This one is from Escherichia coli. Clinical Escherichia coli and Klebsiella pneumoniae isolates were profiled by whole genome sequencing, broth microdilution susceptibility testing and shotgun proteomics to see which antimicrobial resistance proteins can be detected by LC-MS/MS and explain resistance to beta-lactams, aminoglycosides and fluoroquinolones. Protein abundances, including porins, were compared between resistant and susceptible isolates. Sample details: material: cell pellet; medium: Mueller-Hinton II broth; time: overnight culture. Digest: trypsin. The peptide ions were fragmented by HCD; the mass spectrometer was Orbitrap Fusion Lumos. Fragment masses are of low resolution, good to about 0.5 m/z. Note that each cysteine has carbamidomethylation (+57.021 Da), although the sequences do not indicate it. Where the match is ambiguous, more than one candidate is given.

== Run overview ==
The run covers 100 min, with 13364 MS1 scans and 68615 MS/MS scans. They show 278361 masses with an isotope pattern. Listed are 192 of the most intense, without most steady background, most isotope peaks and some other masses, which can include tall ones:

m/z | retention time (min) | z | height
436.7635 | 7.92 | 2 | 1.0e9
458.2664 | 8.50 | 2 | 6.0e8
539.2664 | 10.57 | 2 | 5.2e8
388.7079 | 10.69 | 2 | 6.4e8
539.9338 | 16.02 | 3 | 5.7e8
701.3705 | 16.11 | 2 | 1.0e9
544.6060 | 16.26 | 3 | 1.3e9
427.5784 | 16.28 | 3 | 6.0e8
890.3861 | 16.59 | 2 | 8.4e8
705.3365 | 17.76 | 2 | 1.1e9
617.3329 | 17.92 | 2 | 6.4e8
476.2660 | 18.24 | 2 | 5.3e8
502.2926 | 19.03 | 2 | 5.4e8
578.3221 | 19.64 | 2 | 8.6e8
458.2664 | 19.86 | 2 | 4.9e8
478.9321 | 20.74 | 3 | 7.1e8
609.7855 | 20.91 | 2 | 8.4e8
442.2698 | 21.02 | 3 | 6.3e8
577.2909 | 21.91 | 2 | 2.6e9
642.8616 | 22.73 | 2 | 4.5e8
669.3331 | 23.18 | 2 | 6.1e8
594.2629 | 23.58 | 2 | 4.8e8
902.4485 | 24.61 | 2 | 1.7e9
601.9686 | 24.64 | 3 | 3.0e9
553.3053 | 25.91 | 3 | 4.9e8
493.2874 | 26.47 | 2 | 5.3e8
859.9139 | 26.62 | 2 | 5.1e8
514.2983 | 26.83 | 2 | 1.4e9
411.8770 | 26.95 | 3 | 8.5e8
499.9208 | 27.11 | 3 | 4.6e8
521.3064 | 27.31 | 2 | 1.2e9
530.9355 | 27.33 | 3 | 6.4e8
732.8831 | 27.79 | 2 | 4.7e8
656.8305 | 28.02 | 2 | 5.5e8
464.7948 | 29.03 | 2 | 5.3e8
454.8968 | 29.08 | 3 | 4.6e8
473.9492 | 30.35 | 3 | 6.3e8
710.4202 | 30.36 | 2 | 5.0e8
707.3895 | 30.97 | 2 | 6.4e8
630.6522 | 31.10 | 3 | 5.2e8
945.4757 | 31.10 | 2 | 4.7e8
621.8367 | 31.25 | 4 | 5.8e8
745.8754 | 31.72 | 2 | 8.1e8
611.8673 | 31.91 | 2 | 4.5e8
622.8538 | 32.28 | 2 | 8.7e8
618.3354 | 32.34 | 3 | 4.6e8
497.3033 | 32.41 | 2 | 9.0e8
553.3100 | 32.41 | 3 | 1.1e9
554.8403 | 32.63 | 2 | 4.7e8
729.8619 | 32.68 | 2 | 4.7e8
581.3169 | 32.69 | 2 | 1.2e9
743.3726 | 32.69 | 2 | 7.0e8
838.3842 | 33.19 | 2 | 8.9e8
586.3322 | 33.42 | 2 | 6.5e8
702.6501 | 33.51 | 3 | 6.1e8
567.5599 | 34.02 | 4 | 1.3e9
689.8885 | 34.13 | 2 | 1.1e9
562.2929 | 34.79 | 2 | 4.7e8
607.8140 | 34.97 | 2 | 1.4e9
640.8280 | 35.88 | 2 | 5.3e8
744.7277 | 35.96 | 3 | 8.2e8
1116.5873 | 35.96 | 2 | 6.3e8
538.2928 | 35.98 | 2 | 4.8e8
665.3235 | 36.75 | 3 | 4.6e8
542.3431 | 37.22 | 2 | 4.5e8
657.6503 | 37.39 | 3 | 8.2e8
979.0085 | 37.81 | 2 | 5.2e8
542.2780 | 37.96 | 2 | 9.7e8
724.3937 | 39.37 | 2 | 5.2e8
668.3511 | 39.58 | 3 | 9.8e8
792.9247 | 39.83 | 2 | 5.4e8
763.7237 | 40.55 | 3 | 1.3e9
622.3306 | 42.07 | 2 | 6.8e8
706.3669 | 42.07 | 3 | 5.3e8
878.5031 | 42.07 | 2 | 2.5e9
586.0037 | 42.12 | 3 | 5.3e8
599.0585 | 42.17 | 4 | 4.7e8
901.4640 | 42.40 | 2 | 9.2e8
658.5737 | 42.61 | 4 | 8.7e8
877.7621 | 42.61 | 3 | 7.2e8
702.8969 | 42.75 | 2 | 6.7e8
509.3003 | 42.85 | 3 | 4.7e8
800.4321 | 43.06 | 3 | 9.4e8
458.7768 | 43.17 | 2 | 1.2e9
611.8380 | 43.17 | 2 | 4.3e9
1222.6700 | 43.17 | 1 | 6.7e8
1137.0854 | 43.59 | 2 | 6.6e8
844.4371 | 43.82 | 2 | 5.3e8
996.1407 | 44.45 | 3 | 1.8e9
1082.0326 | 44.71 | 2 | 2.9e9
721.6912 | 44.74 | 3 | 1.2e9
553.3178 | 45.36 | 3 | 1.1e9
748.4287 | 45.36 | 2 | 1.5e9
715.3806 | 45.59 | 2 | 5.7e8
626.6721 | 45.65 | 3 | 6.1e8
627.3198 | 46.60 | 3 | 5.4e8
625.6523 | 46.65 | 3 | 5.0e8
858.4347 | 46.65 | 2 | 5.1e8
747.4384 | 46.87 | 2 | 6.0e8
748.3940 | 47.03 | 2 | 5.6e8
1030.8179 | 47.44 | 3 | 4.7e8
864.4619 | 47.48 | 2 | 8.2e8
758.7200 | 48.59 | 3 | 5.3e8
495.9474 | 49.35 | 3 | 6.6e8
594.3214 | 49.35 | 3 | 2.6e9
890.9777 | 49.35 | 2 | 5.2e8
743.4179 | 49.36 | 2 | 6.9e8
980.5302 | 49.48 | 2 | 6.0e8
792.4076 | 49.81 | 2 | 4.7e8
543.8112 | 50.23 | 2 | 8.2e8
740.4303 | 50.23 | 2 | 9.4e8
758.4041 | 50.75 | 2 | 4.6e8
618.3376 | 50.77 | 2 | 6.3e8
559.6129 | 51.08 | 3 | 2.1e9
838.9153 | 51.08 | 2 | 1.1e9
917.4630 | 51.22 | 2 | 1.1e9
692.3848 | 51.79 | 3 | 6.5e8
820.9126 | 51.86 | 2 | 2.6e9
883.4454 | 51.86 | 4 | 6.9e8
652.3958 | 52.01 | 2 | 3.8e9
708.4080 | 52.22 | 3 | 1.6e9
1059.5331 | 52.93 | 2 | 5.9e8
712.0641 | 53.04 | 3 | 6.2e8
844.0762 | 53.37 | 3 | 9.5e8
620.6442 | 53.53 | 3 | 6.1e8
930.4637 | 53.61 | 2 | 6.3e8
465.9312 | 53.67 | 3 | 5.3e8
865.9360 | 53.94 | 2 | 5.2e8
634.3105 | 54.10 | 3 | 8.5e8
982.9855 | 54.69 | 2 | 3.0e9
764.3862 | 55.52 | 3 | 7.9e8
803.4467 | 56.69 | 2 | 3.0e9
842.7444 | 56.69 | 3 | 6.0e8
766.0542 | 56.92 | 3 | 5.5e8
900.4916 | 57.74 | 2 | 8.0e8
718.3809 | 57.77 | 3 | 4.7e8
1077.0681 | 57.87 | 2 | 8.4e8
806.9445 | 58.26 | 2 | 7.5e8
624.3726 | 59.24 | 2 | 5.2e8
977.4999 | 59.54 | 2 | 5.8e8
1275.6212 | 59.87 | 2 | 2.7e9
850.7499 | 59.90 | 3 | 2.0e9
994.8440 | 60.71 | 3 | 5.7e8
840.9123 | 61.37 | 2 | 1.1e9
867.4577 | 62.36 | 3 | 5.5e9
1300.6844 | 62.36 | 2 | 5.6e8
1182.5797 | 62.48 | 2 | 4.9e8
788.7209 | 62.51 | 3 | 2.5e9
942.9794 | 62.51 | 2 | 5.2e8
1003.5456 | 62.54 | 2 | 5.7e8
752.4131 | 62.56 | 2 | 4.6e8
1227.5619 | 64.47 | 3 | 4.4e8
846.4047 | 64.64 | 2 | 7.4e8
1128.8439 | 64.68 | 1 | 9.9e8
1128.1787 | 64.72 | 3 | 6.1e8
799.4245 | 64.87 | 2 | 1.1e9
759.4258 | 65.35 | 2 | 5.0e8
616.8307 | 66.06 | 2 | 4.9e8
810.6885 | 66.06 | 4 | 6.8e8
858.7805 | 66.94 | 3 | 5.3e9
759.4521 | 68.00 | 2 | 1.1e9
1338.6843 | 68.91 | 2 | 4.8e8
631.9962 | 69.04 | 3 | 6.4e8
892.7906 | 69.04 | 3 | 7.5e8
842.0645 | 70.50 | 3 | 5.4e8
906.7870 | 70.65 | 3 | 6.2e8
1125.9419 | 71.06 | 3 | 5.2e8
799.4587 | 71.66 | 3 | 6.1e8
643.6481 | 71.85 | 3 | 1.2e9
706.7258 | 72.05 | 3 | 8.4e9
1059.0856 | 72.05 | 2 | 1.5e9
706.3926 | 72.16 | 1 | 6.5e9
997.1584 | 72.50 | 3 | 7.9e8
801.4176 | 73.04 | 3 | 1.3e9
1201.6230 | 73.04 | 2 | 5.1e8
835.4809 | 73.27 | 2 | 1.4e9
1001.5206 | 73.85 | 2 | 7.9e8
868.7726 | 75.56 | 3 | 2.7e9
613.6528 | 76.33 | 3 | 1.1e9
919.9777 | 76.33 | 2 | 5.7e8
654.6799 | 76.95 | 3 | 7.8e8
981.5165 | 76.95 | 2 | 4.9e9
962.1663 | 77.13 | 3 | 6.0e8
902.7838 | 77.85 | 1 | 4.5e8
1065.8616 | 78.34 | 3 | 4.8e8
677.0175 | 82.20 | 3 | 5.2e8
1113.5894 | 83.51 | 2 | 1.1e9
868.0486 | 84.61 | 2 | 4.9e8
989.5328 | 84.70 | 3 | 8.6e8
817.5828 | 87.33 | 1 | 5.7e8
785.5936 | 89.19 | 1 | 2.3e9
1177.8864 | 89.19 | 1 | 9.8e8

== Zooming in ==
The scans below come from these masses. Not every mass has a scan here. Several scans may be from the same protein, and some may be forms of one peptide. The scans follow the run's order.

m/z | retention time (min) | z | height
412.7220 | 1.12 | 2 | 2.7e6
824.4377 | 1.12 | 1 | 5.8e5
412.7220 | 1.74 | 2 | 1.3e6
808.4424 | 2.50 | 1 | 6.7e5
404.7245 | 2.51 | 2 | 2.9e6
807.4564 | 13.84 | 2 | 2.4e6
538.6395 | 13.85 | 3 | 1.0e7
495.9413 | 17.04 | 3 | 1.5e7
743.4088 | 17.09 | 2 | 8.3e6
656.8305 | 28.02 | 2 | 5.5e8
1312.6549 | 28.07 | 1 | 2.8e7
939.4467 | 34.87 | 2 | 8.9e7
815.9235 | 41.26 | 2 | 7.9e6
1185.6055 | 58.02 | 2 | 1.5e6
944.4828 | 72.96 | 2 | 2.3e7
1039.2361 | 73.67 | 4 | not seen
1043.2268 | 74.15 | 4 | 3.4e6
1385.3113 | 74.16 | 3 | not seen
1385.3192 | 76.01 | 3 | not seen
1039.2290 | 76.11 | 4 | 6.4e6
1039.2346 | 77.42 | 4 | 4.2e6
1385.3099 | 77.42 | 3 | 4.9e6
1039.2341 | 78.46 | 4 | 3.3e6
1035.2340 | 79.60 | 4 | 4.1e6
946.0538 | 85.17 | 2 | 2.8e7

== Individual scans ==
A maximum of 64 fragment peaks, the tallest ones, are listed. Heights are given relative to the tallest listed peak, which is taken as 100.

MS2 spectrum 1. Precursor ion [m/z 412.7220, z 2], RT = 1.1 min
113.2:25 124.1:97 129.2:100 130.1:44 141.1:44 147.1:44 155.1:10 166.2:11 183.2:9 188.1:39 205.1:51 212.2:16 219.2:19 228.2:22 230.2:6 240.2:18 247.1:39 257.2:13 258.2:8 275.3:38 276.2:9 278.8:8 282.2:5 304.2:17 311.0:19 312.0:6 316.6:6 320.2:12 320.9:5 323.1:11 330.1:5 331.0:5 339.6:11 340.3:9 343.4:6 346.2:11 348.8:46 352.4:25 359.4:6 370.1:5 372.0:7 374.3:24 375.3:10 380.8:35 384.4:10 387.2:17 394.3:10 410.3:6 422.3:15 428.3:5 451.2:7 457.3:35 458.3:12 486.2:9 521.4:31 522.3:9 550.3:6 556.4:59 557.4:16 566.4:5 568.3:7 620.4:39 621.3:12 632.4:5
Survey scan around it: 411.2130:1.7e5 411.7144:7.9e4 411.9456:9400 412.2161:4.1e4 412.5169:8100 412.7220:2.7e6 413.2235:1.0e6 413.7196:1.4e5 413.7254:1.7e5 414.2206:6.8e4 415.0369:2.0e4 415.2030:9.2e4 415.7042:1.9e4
Ion assignments:
y1: 147.1
y2: 275.3
y3: 374.3
y4: 521.4
y5: 620.4
y5^2+: 311.0
y6^2+: 384.4
b2: 205.1
b3: 304.2
b4: 451.2
b5: 550.3
y2-H2O: 257.2
y4 isotope: 522.3
y5 isotope: 621.3
Call: GM(+15.99)VM(+15.99)VKK, 99%

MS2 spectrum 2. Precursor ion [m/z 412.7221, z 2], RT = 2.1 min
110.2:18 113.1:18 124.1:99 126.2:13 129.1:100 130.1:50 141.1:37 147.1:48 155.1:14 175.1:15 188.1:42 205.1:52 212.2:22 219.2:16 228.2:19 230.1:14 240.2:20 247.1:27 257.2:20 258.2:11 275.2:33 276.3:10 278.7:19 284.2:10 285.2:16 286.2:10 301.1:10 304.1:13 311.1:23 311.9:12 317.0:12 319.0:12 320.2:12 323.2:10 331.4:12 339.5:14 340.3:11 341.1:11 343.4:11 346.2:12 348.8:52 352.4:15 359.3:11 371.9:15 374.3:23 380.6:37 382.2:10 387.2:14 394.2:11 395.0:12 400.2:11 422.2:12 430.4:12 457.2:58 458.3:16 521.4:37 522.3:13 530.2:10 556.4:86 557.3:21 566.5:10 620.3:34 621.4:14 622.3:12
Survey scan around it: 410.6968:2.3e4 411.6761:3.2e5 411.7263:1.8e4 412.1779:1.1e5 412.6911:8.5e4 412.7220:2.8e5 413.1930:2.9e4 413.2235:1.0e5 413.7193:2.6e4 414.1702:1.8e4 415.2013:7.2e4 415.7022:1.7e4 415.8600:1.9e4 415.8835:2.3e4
Same precursor as scan 1. The peaks in common include that scan's b2, b3, y1, y2, y3, y4 and y5.
Ion assignments:
y1: 147.1
y2: 275.2
y3: 374.3
y4: 521.4
y5: 620.3
b2: 205.1
b3: 304.1
y1-H2O: 129.1
y4 isotope: 522.3
y5 isotope: 621.4
Call: GM(+15.99)VM(+15.99)VKK, 99%

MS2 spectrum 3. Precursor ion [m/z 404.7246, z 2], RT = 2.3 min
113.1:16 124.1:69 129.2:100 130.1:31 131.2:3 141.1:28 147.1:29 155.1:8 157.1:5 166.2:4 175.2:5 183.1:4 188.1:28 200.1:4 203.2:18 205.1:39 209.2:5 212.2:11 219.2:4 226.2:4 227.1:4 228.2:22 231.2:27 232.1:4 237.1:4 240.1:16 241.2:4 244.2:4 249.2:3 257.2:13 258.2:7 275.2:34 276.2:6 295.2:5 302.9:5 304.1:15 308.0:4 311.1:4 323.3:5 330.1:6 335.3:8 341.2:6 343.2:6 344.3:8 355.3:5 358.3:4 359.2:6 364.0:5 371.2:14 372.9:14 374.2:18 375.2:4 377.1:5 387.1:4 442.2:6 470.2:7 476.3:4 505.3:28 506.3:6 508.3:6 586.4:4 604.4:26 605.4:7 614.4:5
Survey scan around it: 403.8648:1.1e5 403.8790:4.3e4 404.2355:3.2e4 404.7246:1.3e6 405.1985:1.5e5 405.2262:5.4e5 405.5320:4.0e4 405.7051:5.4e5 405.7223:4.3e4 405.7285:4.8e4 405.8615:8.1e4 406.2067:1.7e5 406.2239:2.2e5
Against scan 1, this peptide measures about 15.99 Da lighter. Shared peaks include scan 1's b2, b3, y1, y2 and y3. Shifted by that mass: that scan's y4 to 505.3, y5 to 604.4.
Ion assignments:
y1: 147.1
y2: 275.2
y3: 374.2
y4: 505.3
y5: 604.4
b2: 205.1
b3: 304.1
y2-H2O: 257.2
y1-H2O or y2-H2O^2+: 129.2
y3 isotope: 375.2
y4 isotope: 506.3
y5 isotope: 605.4
Call: GM(+15.99)VMVKK, 99%

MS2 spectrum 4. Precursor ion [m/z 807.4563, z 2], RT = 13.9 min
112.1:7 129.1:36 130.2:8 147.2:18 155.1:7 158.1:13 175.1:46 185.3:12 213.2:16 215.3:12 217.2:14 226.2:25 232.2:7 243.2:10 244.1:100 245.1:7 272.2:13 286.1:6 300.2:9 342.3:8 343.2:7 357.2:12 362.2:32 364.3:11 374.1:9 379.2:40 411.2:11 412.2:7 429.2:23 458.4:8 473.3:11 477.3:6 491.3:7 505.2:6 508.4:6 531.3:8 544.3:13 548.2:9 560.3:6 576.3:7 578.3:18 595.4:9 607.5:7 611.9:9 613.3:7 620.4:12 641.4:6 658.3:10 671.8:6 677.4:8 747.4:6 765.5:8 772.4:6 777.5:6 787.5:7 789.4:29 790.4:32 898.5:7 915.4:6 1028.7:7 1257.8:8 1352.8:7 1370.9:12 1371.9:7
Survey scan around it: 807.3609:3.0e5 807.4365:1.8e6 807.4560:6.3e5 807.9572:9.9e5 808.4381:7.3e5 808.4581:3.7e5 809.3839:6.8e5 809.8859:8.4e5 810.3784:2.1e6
Ion assignments:
y1: 147.2
y2: 244.1
y3: 357.2
y4: 458.4
b4: 342.3
b5: 473.3
b6: 544.3
b7: 658.3
b9: 915.4
b10: 1028.7
b12: 1257.8
b13: 1370.9
y1-H2O: 129.1
y2-H2O: 226.2
b7-NH3: 641.4
b9-NH3: 898.5
b13-H2O: 1352.8
a3: 243.2
b13 isotope: 1371.9
Call: KAAAMANKELQTIPK, 99%

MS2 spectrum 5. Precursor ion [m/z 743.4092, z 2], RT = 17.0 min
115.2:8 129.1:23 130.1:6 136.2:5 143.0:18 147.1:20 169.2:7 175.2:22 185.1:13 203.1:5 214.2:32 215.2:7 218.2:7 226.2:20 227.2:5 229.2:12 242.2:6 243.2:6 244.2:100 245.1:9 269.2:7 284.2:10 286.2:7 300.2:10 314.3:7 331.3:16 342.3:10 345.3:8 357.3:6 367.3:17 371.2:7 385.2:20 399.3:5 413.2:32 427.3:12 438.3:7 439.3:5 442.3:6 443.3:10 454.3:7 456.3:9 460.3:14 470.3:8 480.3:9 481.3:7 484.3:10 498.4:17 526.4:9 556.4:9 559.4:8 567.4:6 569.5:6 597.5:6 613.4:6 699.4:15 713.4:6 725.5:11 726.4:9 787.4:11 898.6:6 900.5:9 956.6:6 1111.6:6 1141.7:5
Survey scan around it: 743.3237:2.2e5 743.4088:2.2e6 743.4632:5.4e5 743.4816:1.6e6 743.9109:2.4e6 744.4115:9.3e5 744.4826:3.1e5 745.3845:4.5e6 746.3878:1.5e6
Against scan 4, this peptide measures about 128.09 Da lighter. Recurring here: scan 4's y1, y2 and y3. Moved by the same mass: that scan's b4 to 214.2 (b3 here), b5 to 345.3 (b4 here), b9 to 787.4 (b8 here), b10 to 900.5 (b9 here).
Ion assignments:
y1: 147.1
y2: 244.2
y3: 357.3
y6: 699.4
y8: 956.6
y10: 1141.7
b2: 143.0
b3: 214.2
b4: 345.3
b8: 787.4
b9: 900.5
y1-H2O: 129.1
y2-H2O: 226.2
b11-H2O: 1111.6
a2: 115.2
Call: AAAMANKELQTIPK, 99%

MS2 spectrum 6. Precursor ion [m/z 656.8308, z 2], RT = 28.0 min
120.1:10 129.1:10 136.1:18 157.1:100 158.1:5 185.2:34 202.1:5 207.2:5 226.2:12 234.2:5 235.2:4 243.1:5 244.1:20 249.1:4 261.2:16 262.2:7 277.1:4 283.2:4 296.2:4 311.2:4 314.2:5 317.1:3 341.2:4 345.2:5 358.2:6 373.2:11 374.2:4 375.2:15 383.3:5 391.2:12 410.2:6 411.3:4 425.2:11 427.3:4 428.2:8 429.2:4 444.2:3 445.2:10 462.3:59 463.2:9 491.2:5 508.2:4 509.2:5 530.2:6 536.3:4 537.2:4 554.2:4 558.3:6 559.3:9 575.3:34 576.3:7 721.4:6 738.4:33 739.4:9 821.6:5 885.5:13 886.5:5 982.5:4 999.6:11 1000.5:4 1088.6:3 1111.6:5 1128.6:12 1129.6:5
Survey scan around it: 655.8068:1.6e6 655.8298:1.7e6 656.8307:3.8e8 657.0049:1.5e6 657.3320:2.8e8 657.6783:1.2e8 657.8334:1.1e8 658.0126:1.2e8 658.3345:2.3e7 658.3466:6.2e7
Ion assignments:
y2: 261.2
y3: 375.2
y4: 462.3
y5: 575.3
y6: 738.4
y7: 885.5
y8: 999.6
y9: 1128.6
b2: 185.2
b3: 314.2
b4: 428.2
y1-H2O: 129.1
y2-H2O: 243.1
y2-NH3: 244.1
y3-NH3: 358.2
y4-H2O: 444.2
y4-NH3: 445.2
y8-NH3: 982.5
y9-NH3: 1111.6
b3-H2O: 296.2
b4-H2O: 410.2
a2: 157.1
immonium F: 120.1
immonium Y: 136.1
y4 isotope: 463.2
y5 isotope: 576.3
y6 isotope: 739.4
y7 isotope: 886.5
y8 isotope: 1000.5
y9 isotope: 1129.6
Call: AIENFYISNNK, 99%

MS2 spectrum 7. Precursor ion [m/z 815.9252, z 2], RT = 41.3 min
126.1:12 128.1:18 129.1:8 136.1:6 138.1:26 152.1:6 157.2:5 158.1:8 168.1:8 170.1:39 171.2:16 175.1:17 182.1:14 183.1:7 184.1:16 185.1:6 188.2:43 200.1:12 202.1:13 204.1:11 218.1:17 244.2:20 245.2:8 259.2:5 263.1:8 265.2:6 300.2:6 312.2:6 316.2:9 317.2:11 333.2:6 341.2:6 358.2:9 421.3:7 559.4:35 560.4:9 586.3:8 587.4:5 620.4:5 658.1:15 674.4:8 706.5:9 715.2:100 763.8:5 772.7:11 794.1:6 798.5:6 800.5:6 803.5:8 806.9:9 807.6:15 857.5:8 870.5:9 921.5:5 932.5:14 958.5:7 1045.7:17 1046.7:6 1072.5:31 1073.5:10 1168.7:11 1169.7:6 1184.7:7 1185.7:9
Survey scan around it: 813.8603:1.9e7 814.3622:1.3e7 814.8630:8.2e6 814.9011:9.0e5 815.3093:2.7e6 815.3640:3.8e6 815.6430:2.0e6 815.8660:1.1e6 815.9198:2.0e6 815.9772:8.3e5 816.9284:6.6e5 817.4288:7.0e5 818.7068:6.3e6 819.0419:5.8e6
Ion assignments:
y1: 175.1
y3: 333.2
y5: 559.4
y6: 674.4
y7: 803.5
y8: 932.5
y9: 1045.7
y11^2+: 658.1
y12^2+: 715.2
y13^2+: 772.7
b2: 202.1
b3: 317.2
b5: 586.3
b9: 1072.5
b10: 1185.7
y1-H2O: 157.2
y1-NH3: 158.1
y2-NH3: 259.2
y3-NH3: 316.2
y10-NH3: 1184.7
y12-H2O^2+: 706.5
b2-H2O: 184.1
b3-NH3: 300.2
b10-NH3: 1168.7
a7: 800.5
prec-H2O^2+: 806.9
y5 isotope: 560.4
y9 isotope: 1046.7
b9 isotope: 1073.5
b10-NH3 isotope: 1169.7
Call: SNN(+0.98)IRIEEDLLGTR, 95%

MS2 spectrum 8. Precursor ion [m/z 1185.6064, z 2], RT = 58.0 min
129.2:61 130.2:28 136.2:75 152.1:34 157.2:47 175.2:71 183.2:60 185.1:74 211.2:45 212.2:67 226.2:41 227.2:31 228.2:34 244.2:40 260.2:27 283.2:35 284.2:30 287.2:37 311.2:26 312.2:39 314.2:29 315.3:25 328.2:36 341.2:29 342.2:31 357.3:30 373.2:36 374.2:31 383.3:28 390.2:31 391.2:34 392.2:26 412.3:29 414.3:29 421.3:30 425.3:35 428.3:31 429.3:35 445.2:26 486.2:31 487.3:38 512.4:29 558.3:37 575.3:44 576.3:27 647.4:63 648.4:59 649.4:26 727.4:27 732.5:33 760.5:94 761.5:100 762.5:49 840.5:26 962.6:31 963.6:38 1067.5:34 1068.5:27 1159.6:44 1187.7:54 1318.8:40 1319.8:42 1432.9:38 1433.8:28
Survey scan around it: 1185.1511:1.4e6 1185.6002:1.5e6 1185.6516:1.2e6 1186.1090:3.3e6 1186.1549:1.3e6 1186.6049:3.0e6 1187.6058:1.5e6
Ion assignments:
y1: 175.2
y3: 421.3
y5: 647.4
y6: 760.5
y8: 962.6
y11: 1318.8
y12: 1432.9
b2: 185.1
b3: 314.2
b4: 428.3
b5: 575.3
b5-NH3: 558.3
a2: 157.2
immonium Y: 136.2
y12 isotope: 1433.8
Call: AIENFYISNN(+0.98)KISDIPEFVR, 25%; else AIENFYISN(+0.98)NKISDIPEFVR, 15%; else AIEN(+0.98)FYISNNKISDIPEFVR, 5%; else something else, 55%
The doubt is over which residue is modified.

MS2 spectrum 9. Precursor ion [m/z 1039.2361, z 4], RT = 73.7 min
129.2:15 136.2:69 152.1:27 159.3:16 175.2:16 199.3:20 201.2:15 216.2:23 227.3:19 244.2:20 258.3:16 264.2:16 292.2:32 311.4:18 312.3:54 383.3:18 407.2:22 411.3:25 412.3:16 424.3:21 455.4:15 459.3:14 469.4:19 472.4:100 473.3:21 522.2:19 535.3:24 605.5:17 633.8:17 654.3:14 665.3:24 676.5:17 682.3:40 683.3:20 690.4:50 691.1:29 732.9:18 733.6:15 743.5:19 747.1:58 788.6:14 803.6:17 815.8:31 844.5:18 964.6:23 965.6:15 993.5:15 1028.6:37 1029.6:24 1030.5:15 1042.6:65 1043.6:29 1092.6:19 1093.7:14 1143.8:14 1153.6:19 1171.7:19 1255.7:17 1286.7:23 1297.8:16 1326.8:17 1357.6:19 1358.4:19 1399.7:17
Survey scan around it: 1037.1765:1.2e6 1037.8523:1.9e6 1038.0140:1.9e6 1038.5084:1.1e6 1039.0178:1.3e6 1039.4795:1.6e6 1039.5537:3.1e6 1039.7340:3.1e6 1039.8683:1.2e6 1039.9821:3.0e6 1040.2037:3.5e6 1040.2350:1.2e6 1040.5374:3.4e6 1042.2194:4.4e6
Ion assignments:
y3: 412.3
y4: 469.4
y9: 1028.6
y11: 1255.7
y12: 1326.8
b2: 292.2
b3: 407.2
b4: 535.3
b5: 682.3
b8: 993.5
b9: 1092.6
y1-H2O: 129.2
y2-NH3: 258.3
b5-NH3: 665.3
a2: 264.2
a5: 654.3
immonium Y: 136.2
b5 isotope: 683.3
y9 isotope: 1029.6
b9 isotope: 1093.7
Call: CMDQFPVDVYQGGAGTSVNMNTNEVLANIGLELM(+15.99)GHQK, 90%

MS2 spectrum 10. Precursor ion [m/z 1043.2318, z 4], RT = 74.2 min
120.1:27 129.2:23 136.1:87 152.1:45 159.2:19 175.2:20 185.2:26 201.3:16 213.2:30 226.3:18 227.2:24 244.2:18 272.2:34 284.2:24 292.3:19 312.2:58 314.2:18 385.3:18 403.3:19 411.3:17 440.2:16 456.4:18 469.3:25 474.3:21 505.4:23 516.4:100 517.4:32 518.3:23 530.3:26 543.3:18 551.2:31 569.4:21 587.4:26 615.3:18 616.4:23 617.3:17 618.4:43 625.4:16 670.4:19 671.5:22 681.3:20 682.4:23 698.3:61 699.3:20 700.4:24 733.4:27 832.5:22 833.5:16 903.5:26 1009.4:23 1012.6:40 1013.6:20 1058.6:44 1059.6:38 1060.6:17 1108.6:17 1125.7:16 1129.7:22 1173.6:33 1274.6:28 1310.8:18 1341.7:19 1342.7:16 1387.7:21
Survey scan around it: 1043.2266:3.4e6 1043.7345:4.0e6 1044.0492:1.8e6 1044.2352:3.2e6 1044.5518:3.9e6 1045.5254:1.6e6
Against scan 9, the neutral mass is about 15.98 Da heavier. Recurring here: that scan's y4. Shifted by that mass: scan 9's b4 to 551.2, b5 to 698.3, b8 to 1009.4, b9 to 1108.6.
Ion assignments:
y4: 469.3
y9: 1012.6
y10: 1125.7
y12: 1310.8
b4: 551.2
b5: 698.3
b8: 1009.4
b9: 1108.6
y1-H2O: 129.2
b5-NH3: 681.3
immonium F: 120.1
immonium Y: 136.1
b5 isotope: 699.3
y9 isotope: 1013.6
Call: CM(+15.99)DQFPVDVYQGGAGTSVNM(+15.99)NTNEVLANIGLELMGHQK, 60%; else something else, 40%

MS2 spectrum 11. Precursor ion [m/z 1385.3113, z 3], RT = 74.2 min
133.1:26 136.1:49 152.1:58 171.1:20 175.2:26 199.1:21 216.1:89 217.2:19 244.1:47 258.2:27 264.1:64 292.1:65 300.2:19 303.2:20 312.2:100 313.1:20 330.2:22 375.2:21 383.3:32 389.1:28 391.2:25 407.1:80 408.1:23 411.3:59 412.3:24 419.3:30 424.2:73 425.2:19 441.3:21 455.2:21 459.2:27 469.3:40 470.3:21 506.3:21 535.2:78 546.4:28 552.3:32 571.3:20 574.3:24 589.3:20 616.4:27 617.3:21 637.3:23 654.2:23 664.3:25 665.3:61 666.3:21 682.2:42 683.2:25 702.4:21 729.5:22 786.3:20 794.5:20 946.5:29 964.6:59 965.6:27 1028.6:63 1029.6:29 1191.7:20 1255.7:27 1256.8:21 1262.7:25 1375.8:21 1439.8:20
The same neutral mass as scan 9, in a different charge state and at about the same time. Shared peaks include that scan's b2, b3, b4, b5, y4, y9 and y11.
Ion assignments:
y4: 469.3
y5: 616.4
y6: 729.5
y9: 1028.6
y10^2+: 571.3
y11: 1255.7
y13: 1439.8
b2: 292.1
b3: 407.1
b4: 535.2
b5: 682.2
y2-NH3: 258.2
b3-H2O: 389.1
b5-H2O: 664.3
a1: 133.1
a2: 264.1
immonium Y: 136.1
b3 isotope: 408.1
b5 isotope: 683.2
y9 isotope: 1029.6
y11 isotope: 1256.8
Call: CMDQFPVDVYQGGAGTSVNMNTNEVLANIGLELM(+15.99)GHQK, 90%

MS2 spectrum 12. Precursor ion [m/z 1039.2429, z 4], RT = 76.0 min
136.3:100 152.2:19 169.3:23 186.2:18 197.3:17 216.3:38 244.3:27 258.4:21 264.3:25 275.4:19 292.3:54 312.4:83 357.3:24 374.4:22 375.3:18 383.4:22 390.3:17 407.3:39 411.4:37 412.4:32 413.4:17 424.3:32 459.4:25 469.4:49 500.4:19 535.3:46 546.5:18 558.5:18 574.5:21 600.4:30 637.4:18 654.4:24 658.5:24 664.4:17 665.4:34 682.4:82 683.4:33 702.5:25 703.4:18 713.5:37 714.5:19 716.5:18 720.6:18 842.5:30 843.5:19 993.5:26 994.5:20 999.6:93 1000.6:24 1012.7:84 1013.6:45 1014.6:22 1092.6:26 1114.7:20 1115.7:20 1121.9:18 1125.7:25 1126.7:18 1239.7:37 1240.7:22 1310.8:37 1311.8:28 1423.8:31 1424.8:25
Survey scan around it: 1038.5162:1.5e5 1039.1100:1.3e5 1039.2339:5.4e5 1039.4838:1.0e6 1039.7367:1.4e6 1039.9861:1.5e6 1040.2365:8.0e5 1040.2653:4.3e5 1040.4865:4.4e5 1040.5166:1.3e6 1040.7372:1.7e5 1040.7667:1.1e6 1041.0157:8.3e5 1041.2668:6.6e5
The same precursor as scan 9, but 2 min later. A modification may sit on another residue here, which would move the fragments between the two sites. Recurring here: scan 9's b2, b3, b4, b5, b8, b9, y3 and y4.
Ion assignments:
y2: 275.4
y3: 412.4
y4: 469.4
y5: 600.4
y6: 713.5
y6^2+: 357.3
y7: 842.5
y9: 1012.7
y10: 1125.7
y11: 1239.7
y12: 1310.8
y13: 1423.8
y20^2+: 1121.9
b2: 292.3
b3: 407.3
b4: 535.3
b5: 682.4
b8: 993.5
b9: 1092.6
y2-NH3: 258.4
b5-H2O: 664.4
b5-NH3: 665.4
a2: 264.3
a5: 654.4
immonium Y: 136.3
b5 isotope: 683.4
y6 isotope: 714.5
y7 isotope: 843.5
b8 isotope: 994.5
y9 isotope: 1013.6
y10 isotope: 1126.7
y11 isotope: 1240.7
y12 isotope: 1311.8
y13 isotope: 1424.8
Call: CMDQFPVDVYQGGAGTSVNM(+15.99)NTNEVLANIGLELMGHQK, 90%

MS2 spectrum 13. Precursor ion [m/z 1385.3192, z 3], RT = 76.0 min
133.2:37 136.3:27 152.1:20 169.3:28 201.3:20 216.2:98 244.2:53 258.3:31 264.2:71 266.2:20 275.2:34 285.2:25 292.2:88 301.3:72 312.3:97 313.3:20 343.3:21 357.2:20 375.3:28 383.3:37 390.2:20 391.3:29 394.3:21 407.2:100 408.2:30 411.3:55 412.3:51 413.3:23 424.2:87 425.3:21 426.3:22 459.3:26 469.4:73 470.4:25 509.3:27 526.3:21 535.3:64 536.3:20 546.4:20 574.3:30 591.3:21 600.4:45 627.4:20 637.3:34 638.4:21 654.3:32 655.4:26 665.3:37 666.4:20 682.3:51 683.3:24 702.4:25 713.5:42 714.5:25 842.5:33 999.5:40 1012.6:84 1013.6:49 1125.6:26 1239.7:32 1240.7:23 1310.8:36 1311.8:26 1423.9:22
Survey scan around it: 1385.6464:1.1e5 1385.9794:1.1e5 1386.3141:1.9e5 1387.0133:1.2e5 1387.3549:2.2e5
The same neutral mass as scan 12, in a different charge state and at about the same time. The peaks in common include scan 12's y6, y6^2+, y7, y9, y10, y11, y12 and y13.
Ion assignments:
y2: 275.2
y3: 412.3
y4: 469.4
y5: 600.4
y6: 713.5
y6^2+: 357.2
y7: 842.5
y9: 1012.6
y10: 1125.6
y11: 1239.7
y12: 1310.8
y13: 1423.9
b2: 292.2
b3: 407.2
b4: 535.3
b5: 682.3
y2-NH3: 258.3
y3-H2O: 394.3
b5-NH3: 665.3
a1: 133.2
a2: 264.2
b3-NH3 or b6^2+: 390.2
immonium Y: 136.3
b3 isotope: 408.2
y4 isotope: 470.4
b4 isotope: 536.3
b5-NH3 isotope: 666.4
b5 isotope: 683.3
y6 isotope: 714.5
y9 isotope: 1013.6
y11 isotope: 1240.7
y12 isotope: 1311.8
Call: CMDQFPVDVYQGGAGTSVNM(+15.99)NTNEVLANIGLELMGHQK, 90%

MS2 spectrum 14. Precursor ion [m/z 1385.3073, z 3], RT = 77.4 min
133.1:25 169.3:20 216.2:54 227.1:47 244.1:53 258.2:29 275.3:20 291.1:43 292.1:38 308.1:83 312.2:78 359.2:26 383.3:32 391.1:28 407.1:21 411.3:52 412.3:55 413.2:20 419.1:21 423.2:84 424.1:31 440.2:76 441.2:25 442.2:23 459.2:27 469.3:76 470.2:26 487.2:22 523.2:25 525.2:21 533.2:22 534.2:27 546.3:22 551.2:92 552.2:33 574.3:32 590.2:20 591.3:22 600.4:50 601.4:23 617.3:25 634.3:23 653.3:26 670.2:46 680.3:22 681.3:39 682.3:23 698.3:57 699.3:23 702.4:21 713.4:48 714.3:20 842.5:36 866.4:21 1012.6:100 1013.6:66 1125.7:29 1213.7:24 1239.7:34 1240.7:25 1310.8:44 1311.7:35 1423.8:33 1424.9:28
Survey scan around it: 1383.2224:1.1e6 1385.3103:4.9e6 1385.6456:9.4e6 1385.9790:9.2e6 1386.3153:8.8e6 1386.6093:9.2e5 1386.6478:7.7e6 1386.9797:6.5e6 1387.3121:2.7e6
The same precursor as scan 13. A modification may sit on another residue here, which would move the fragments between the two sites. Shared peaks include that scan's y5, y6, y7, y9, y10, y11, y12 and y13.
Ion assignments:
y2: 275.3
y3: 412.3
y4: 469.3
y5: 600.4
y6: 713.4
y7: 842.5
y9: 1012.6
y10: 1125.7
y11: 1239.7
y12: 1310.8
y13: 1423.8
b2: 308.1
b3: 423.2
b4: 551.2
b5: 698.3
y2-NH3: 258.2
b4-H2O: 533.2
b4-NH3: 534.2
b5-H2O: 680.3
b5-NH3: 681.3
a1: 133.1
a4: 523.2
a7: 866.4
y3 isotope: 413.2
b3 isotope: 424.1
y4 isotope: 470.2
b4 isotope: 552.2
y5 isotope: 601.4
b5 isotope: 699.3
y6 isotope: 714.3
y9 isotope: 1013.6
y11 isotope: 1240.7
y12 isotope: 1311.7
y13 isotope: 1424.9
Call: CM(+15.99)DQFPVDVYQGGAGTSVNMNTNEVLANIGLELMGHQK, 90%

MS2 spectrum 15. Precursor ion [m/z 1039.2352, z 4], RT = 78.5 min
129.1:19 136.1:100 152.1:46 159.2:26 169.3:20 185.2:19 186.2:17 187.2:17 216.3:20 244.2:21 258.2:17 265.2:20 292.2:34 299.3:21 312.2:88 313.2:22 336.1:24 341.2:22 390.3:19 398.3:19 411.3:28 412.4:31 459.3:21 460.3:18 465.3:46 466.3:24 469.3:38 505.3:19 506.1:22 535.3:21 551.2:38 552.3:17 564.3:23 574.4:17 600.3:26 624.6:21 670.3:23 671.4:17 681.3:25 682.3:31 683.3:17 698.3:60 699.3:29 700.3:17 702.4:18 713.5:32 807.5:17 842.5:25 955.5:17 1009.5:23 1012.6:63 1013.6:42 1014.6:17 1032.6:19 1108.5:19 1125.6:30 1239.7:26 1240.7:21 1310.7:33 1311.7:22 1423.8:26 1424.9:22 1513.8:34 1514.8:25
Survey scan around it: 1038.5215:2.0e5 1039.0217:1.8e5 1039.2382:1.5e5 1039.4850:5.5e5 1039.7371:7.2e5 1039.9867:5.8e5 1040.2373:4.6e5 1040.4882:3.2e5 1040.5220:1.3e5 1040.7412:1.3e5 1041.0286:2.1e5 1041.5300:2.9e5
Same neutral mass as scan 14, at another charge. Recurring here: that scan's y5, y6, y7, y9, y10, y11, y12 and y13.
Ion assignments:
y3: 412.4
y4: 469.3
y5: 600.3
y6: 713.5
y7: 842.5
y8: 955.5
y9: 1012.6
y10: 1125.6
y11: 1239.7
y12: 1310.7
y13: 1423.8
b4: 551.2
b5: 698.3
b6^2+: 398.3
b8: 1009.5
b9: 1108.5
b13: 1513.8
y1-H2O: 129.1
y2-NH3: 258.2
b5-NH3: 681.3
a5: 670.3
immonium Y: 136.1
b4 isotope: 552.3
b5 isotope: 699.3
y9 isotope: 1013.6
y11 isotope: 1240.7
y12 isotope: 1311.7
y13 isotope: 1424.9
b13 isotope: 1514.8
Call: CM(+15.99)DQFPVDVYQGGAGTSVNMNTNEVLANIGLELMGHQK, 90%

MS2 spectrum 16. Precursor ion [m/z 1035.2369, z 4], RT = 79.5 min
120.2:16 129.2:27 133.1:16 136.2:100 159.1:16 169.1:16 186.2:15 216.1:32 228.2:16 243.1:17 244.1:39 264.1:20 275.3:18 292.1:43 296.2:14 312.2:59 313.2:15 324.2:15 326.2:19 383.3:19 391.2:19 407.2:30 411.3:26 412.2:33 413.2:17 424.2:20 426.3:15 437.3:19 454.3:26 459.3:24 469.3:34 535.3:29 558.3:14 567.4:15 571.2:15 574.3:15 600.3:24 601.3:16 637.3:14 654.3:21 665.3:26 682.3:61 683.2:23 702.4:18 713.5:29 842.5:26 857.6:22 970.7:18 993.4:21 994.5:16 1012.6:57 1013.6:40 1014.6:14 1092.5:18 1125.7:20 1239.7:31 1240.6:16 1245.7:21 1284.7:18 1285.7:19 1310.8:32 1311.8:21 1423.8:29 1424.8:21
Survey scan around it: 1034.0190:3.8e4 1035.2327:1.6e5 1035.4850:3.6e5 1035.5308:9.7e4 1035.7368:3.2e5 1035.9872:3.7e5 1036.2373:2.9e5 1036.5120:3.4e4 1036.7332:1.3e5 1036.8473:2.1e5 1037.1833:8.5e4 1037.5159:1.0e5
Relative to scan 14, the neutral mass is about 15.98 Da lighter. Recurring here: scan 14's y5, y6, y7, y9, y10, y11, y12 and y13. Moved by the same mass: scan 14's b2 to 292.1, b3 to 407.2, b4 to 535.3, b5 to 682.3.
Ion assignments:
y2: 275.3
y3: 412.2
y4: 469.3
y5: 600.3
y6: 713.5
y7: 842.5
y9: 1012.6
y10: 1125.7
y11: 1239.7
y12: 1310.8
y13: 1423.8
y24^2+: 1285.7
y24^3+: 857.6
b2: 292.1
b3: 407.2
b4: 535.3
b5: 682.3
b8: 993.4
b9: 1092.5
y1-H2O: 129.2
b5-NH3: 665.3
a1: 133.1
a2: 264.1
a5: 654.3
immonium F: 120.2
immonium Y: 136.2
b5 isotope: 683.2
b8 isotope: 994.5
y9 isotope: 1013.6
y11 isotope: 1240.6
y12 isotope: 1311.8
y13 isotope: 1424.8
Call: CMDQFPVDVYQGGAGTSVNMNTNEVLANIGLELMGHQK, 90%

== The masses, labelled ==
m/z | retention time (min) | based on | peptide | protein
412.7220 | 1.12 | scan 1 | GM(+15.99)VM(+15.99)VKK | aspA
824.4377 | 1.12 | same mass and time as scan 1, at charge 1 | GM(+15.99)VM(+15.99)VKK | aspA
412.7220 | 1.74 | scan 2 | GM(+15.99)VM(+15.99)VKK | aspA
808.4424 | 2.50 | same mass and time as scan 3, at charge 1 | GM(+15.99)VMVKK | aspA
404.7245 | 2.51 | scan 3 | GM(+15.99)VMVKK | aspA
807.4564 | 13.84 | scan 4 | KAAAMANKELQTIPK | aspA
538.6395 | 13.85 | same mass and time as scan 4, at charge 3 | KAAAMANKELQTIPK | aspA
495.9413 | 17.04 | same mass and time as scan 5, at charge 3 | AAAMANKELQTIPK | aspA
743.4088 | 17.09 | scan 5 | AAAMANKELQTIPK | aspA
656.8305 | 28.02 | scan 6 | AIENFYISNNK | aspA
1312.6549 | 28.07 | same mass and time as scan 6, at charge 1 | AIENFYISNNK | aspA
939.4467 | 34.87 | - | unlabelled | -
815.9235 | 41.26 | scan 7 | SNN(+0.98)IRIEEDLLGTR | aspA
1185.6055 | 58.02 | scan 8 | AIENFYISNN(+0.98)KISDIPEFVR (only a guess) | aspA, if the peptide is right
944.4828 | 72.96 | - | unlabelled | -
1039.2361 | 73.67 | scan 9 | CMDQFPVDVYQGGAGTSVNMNTNEVLANIGLELM(+15.99)GHQK | aspA
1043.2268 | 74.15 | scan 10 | CM(+15.99)DQFPVDVYQGGAGTSVNM(+15.99)NTNEVLANIGLELMGHQK (uncertain) | aspA, if the peptide is right
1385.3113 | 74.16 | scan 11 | CMDQFPVDVYQGGAGTSVNMNTNEVLANIGLELM(+15.99)GHQK | aspA
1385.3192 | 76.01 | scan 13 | CMDQFPVDVYQGGAGTSVNM(+15.99)NTNEVLANIGLELMGHQK | aspA
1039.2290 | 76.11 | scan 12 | CMDQFPVDVYQGGAGTSVNM(+15.99)NTNEVLANIGLELMGHQK | aspA
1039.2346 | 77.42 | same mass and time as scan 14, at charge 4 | CM(+15.99)DQFPVDVYQGGAGTSVNMNTNEVLANIGLELMGHQK | aspA
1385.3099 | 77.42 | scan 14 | CM(+15.99)DQFPVDVYQGGAGTSVNMNTNEVLANIGLELMGHQK | aspA
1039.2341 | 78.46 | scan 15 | CM(+15.99)DQFPVDVYQGGAGTSVNMNTNEVLANIGLELMGHQK | aspA
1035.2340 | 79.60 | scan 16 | CMDQFPVDVYQGGAGTSVNMNTNEVLANIGLELMGHQK | aspA
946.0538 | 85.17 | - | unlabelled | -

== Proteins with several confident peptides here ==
- Scans 1, 2, 3, 4, 5, 6, 7, 9, 11, 12, 13, 14, 15 and 16: 6 peptides of Aspartate ammonia-lyase (aspA, Q8XDS0). These scans cover residues 2-15, 30-40, 50-70 and 89-126 of its 478 residues. Scans 8 and 10 may belong here too.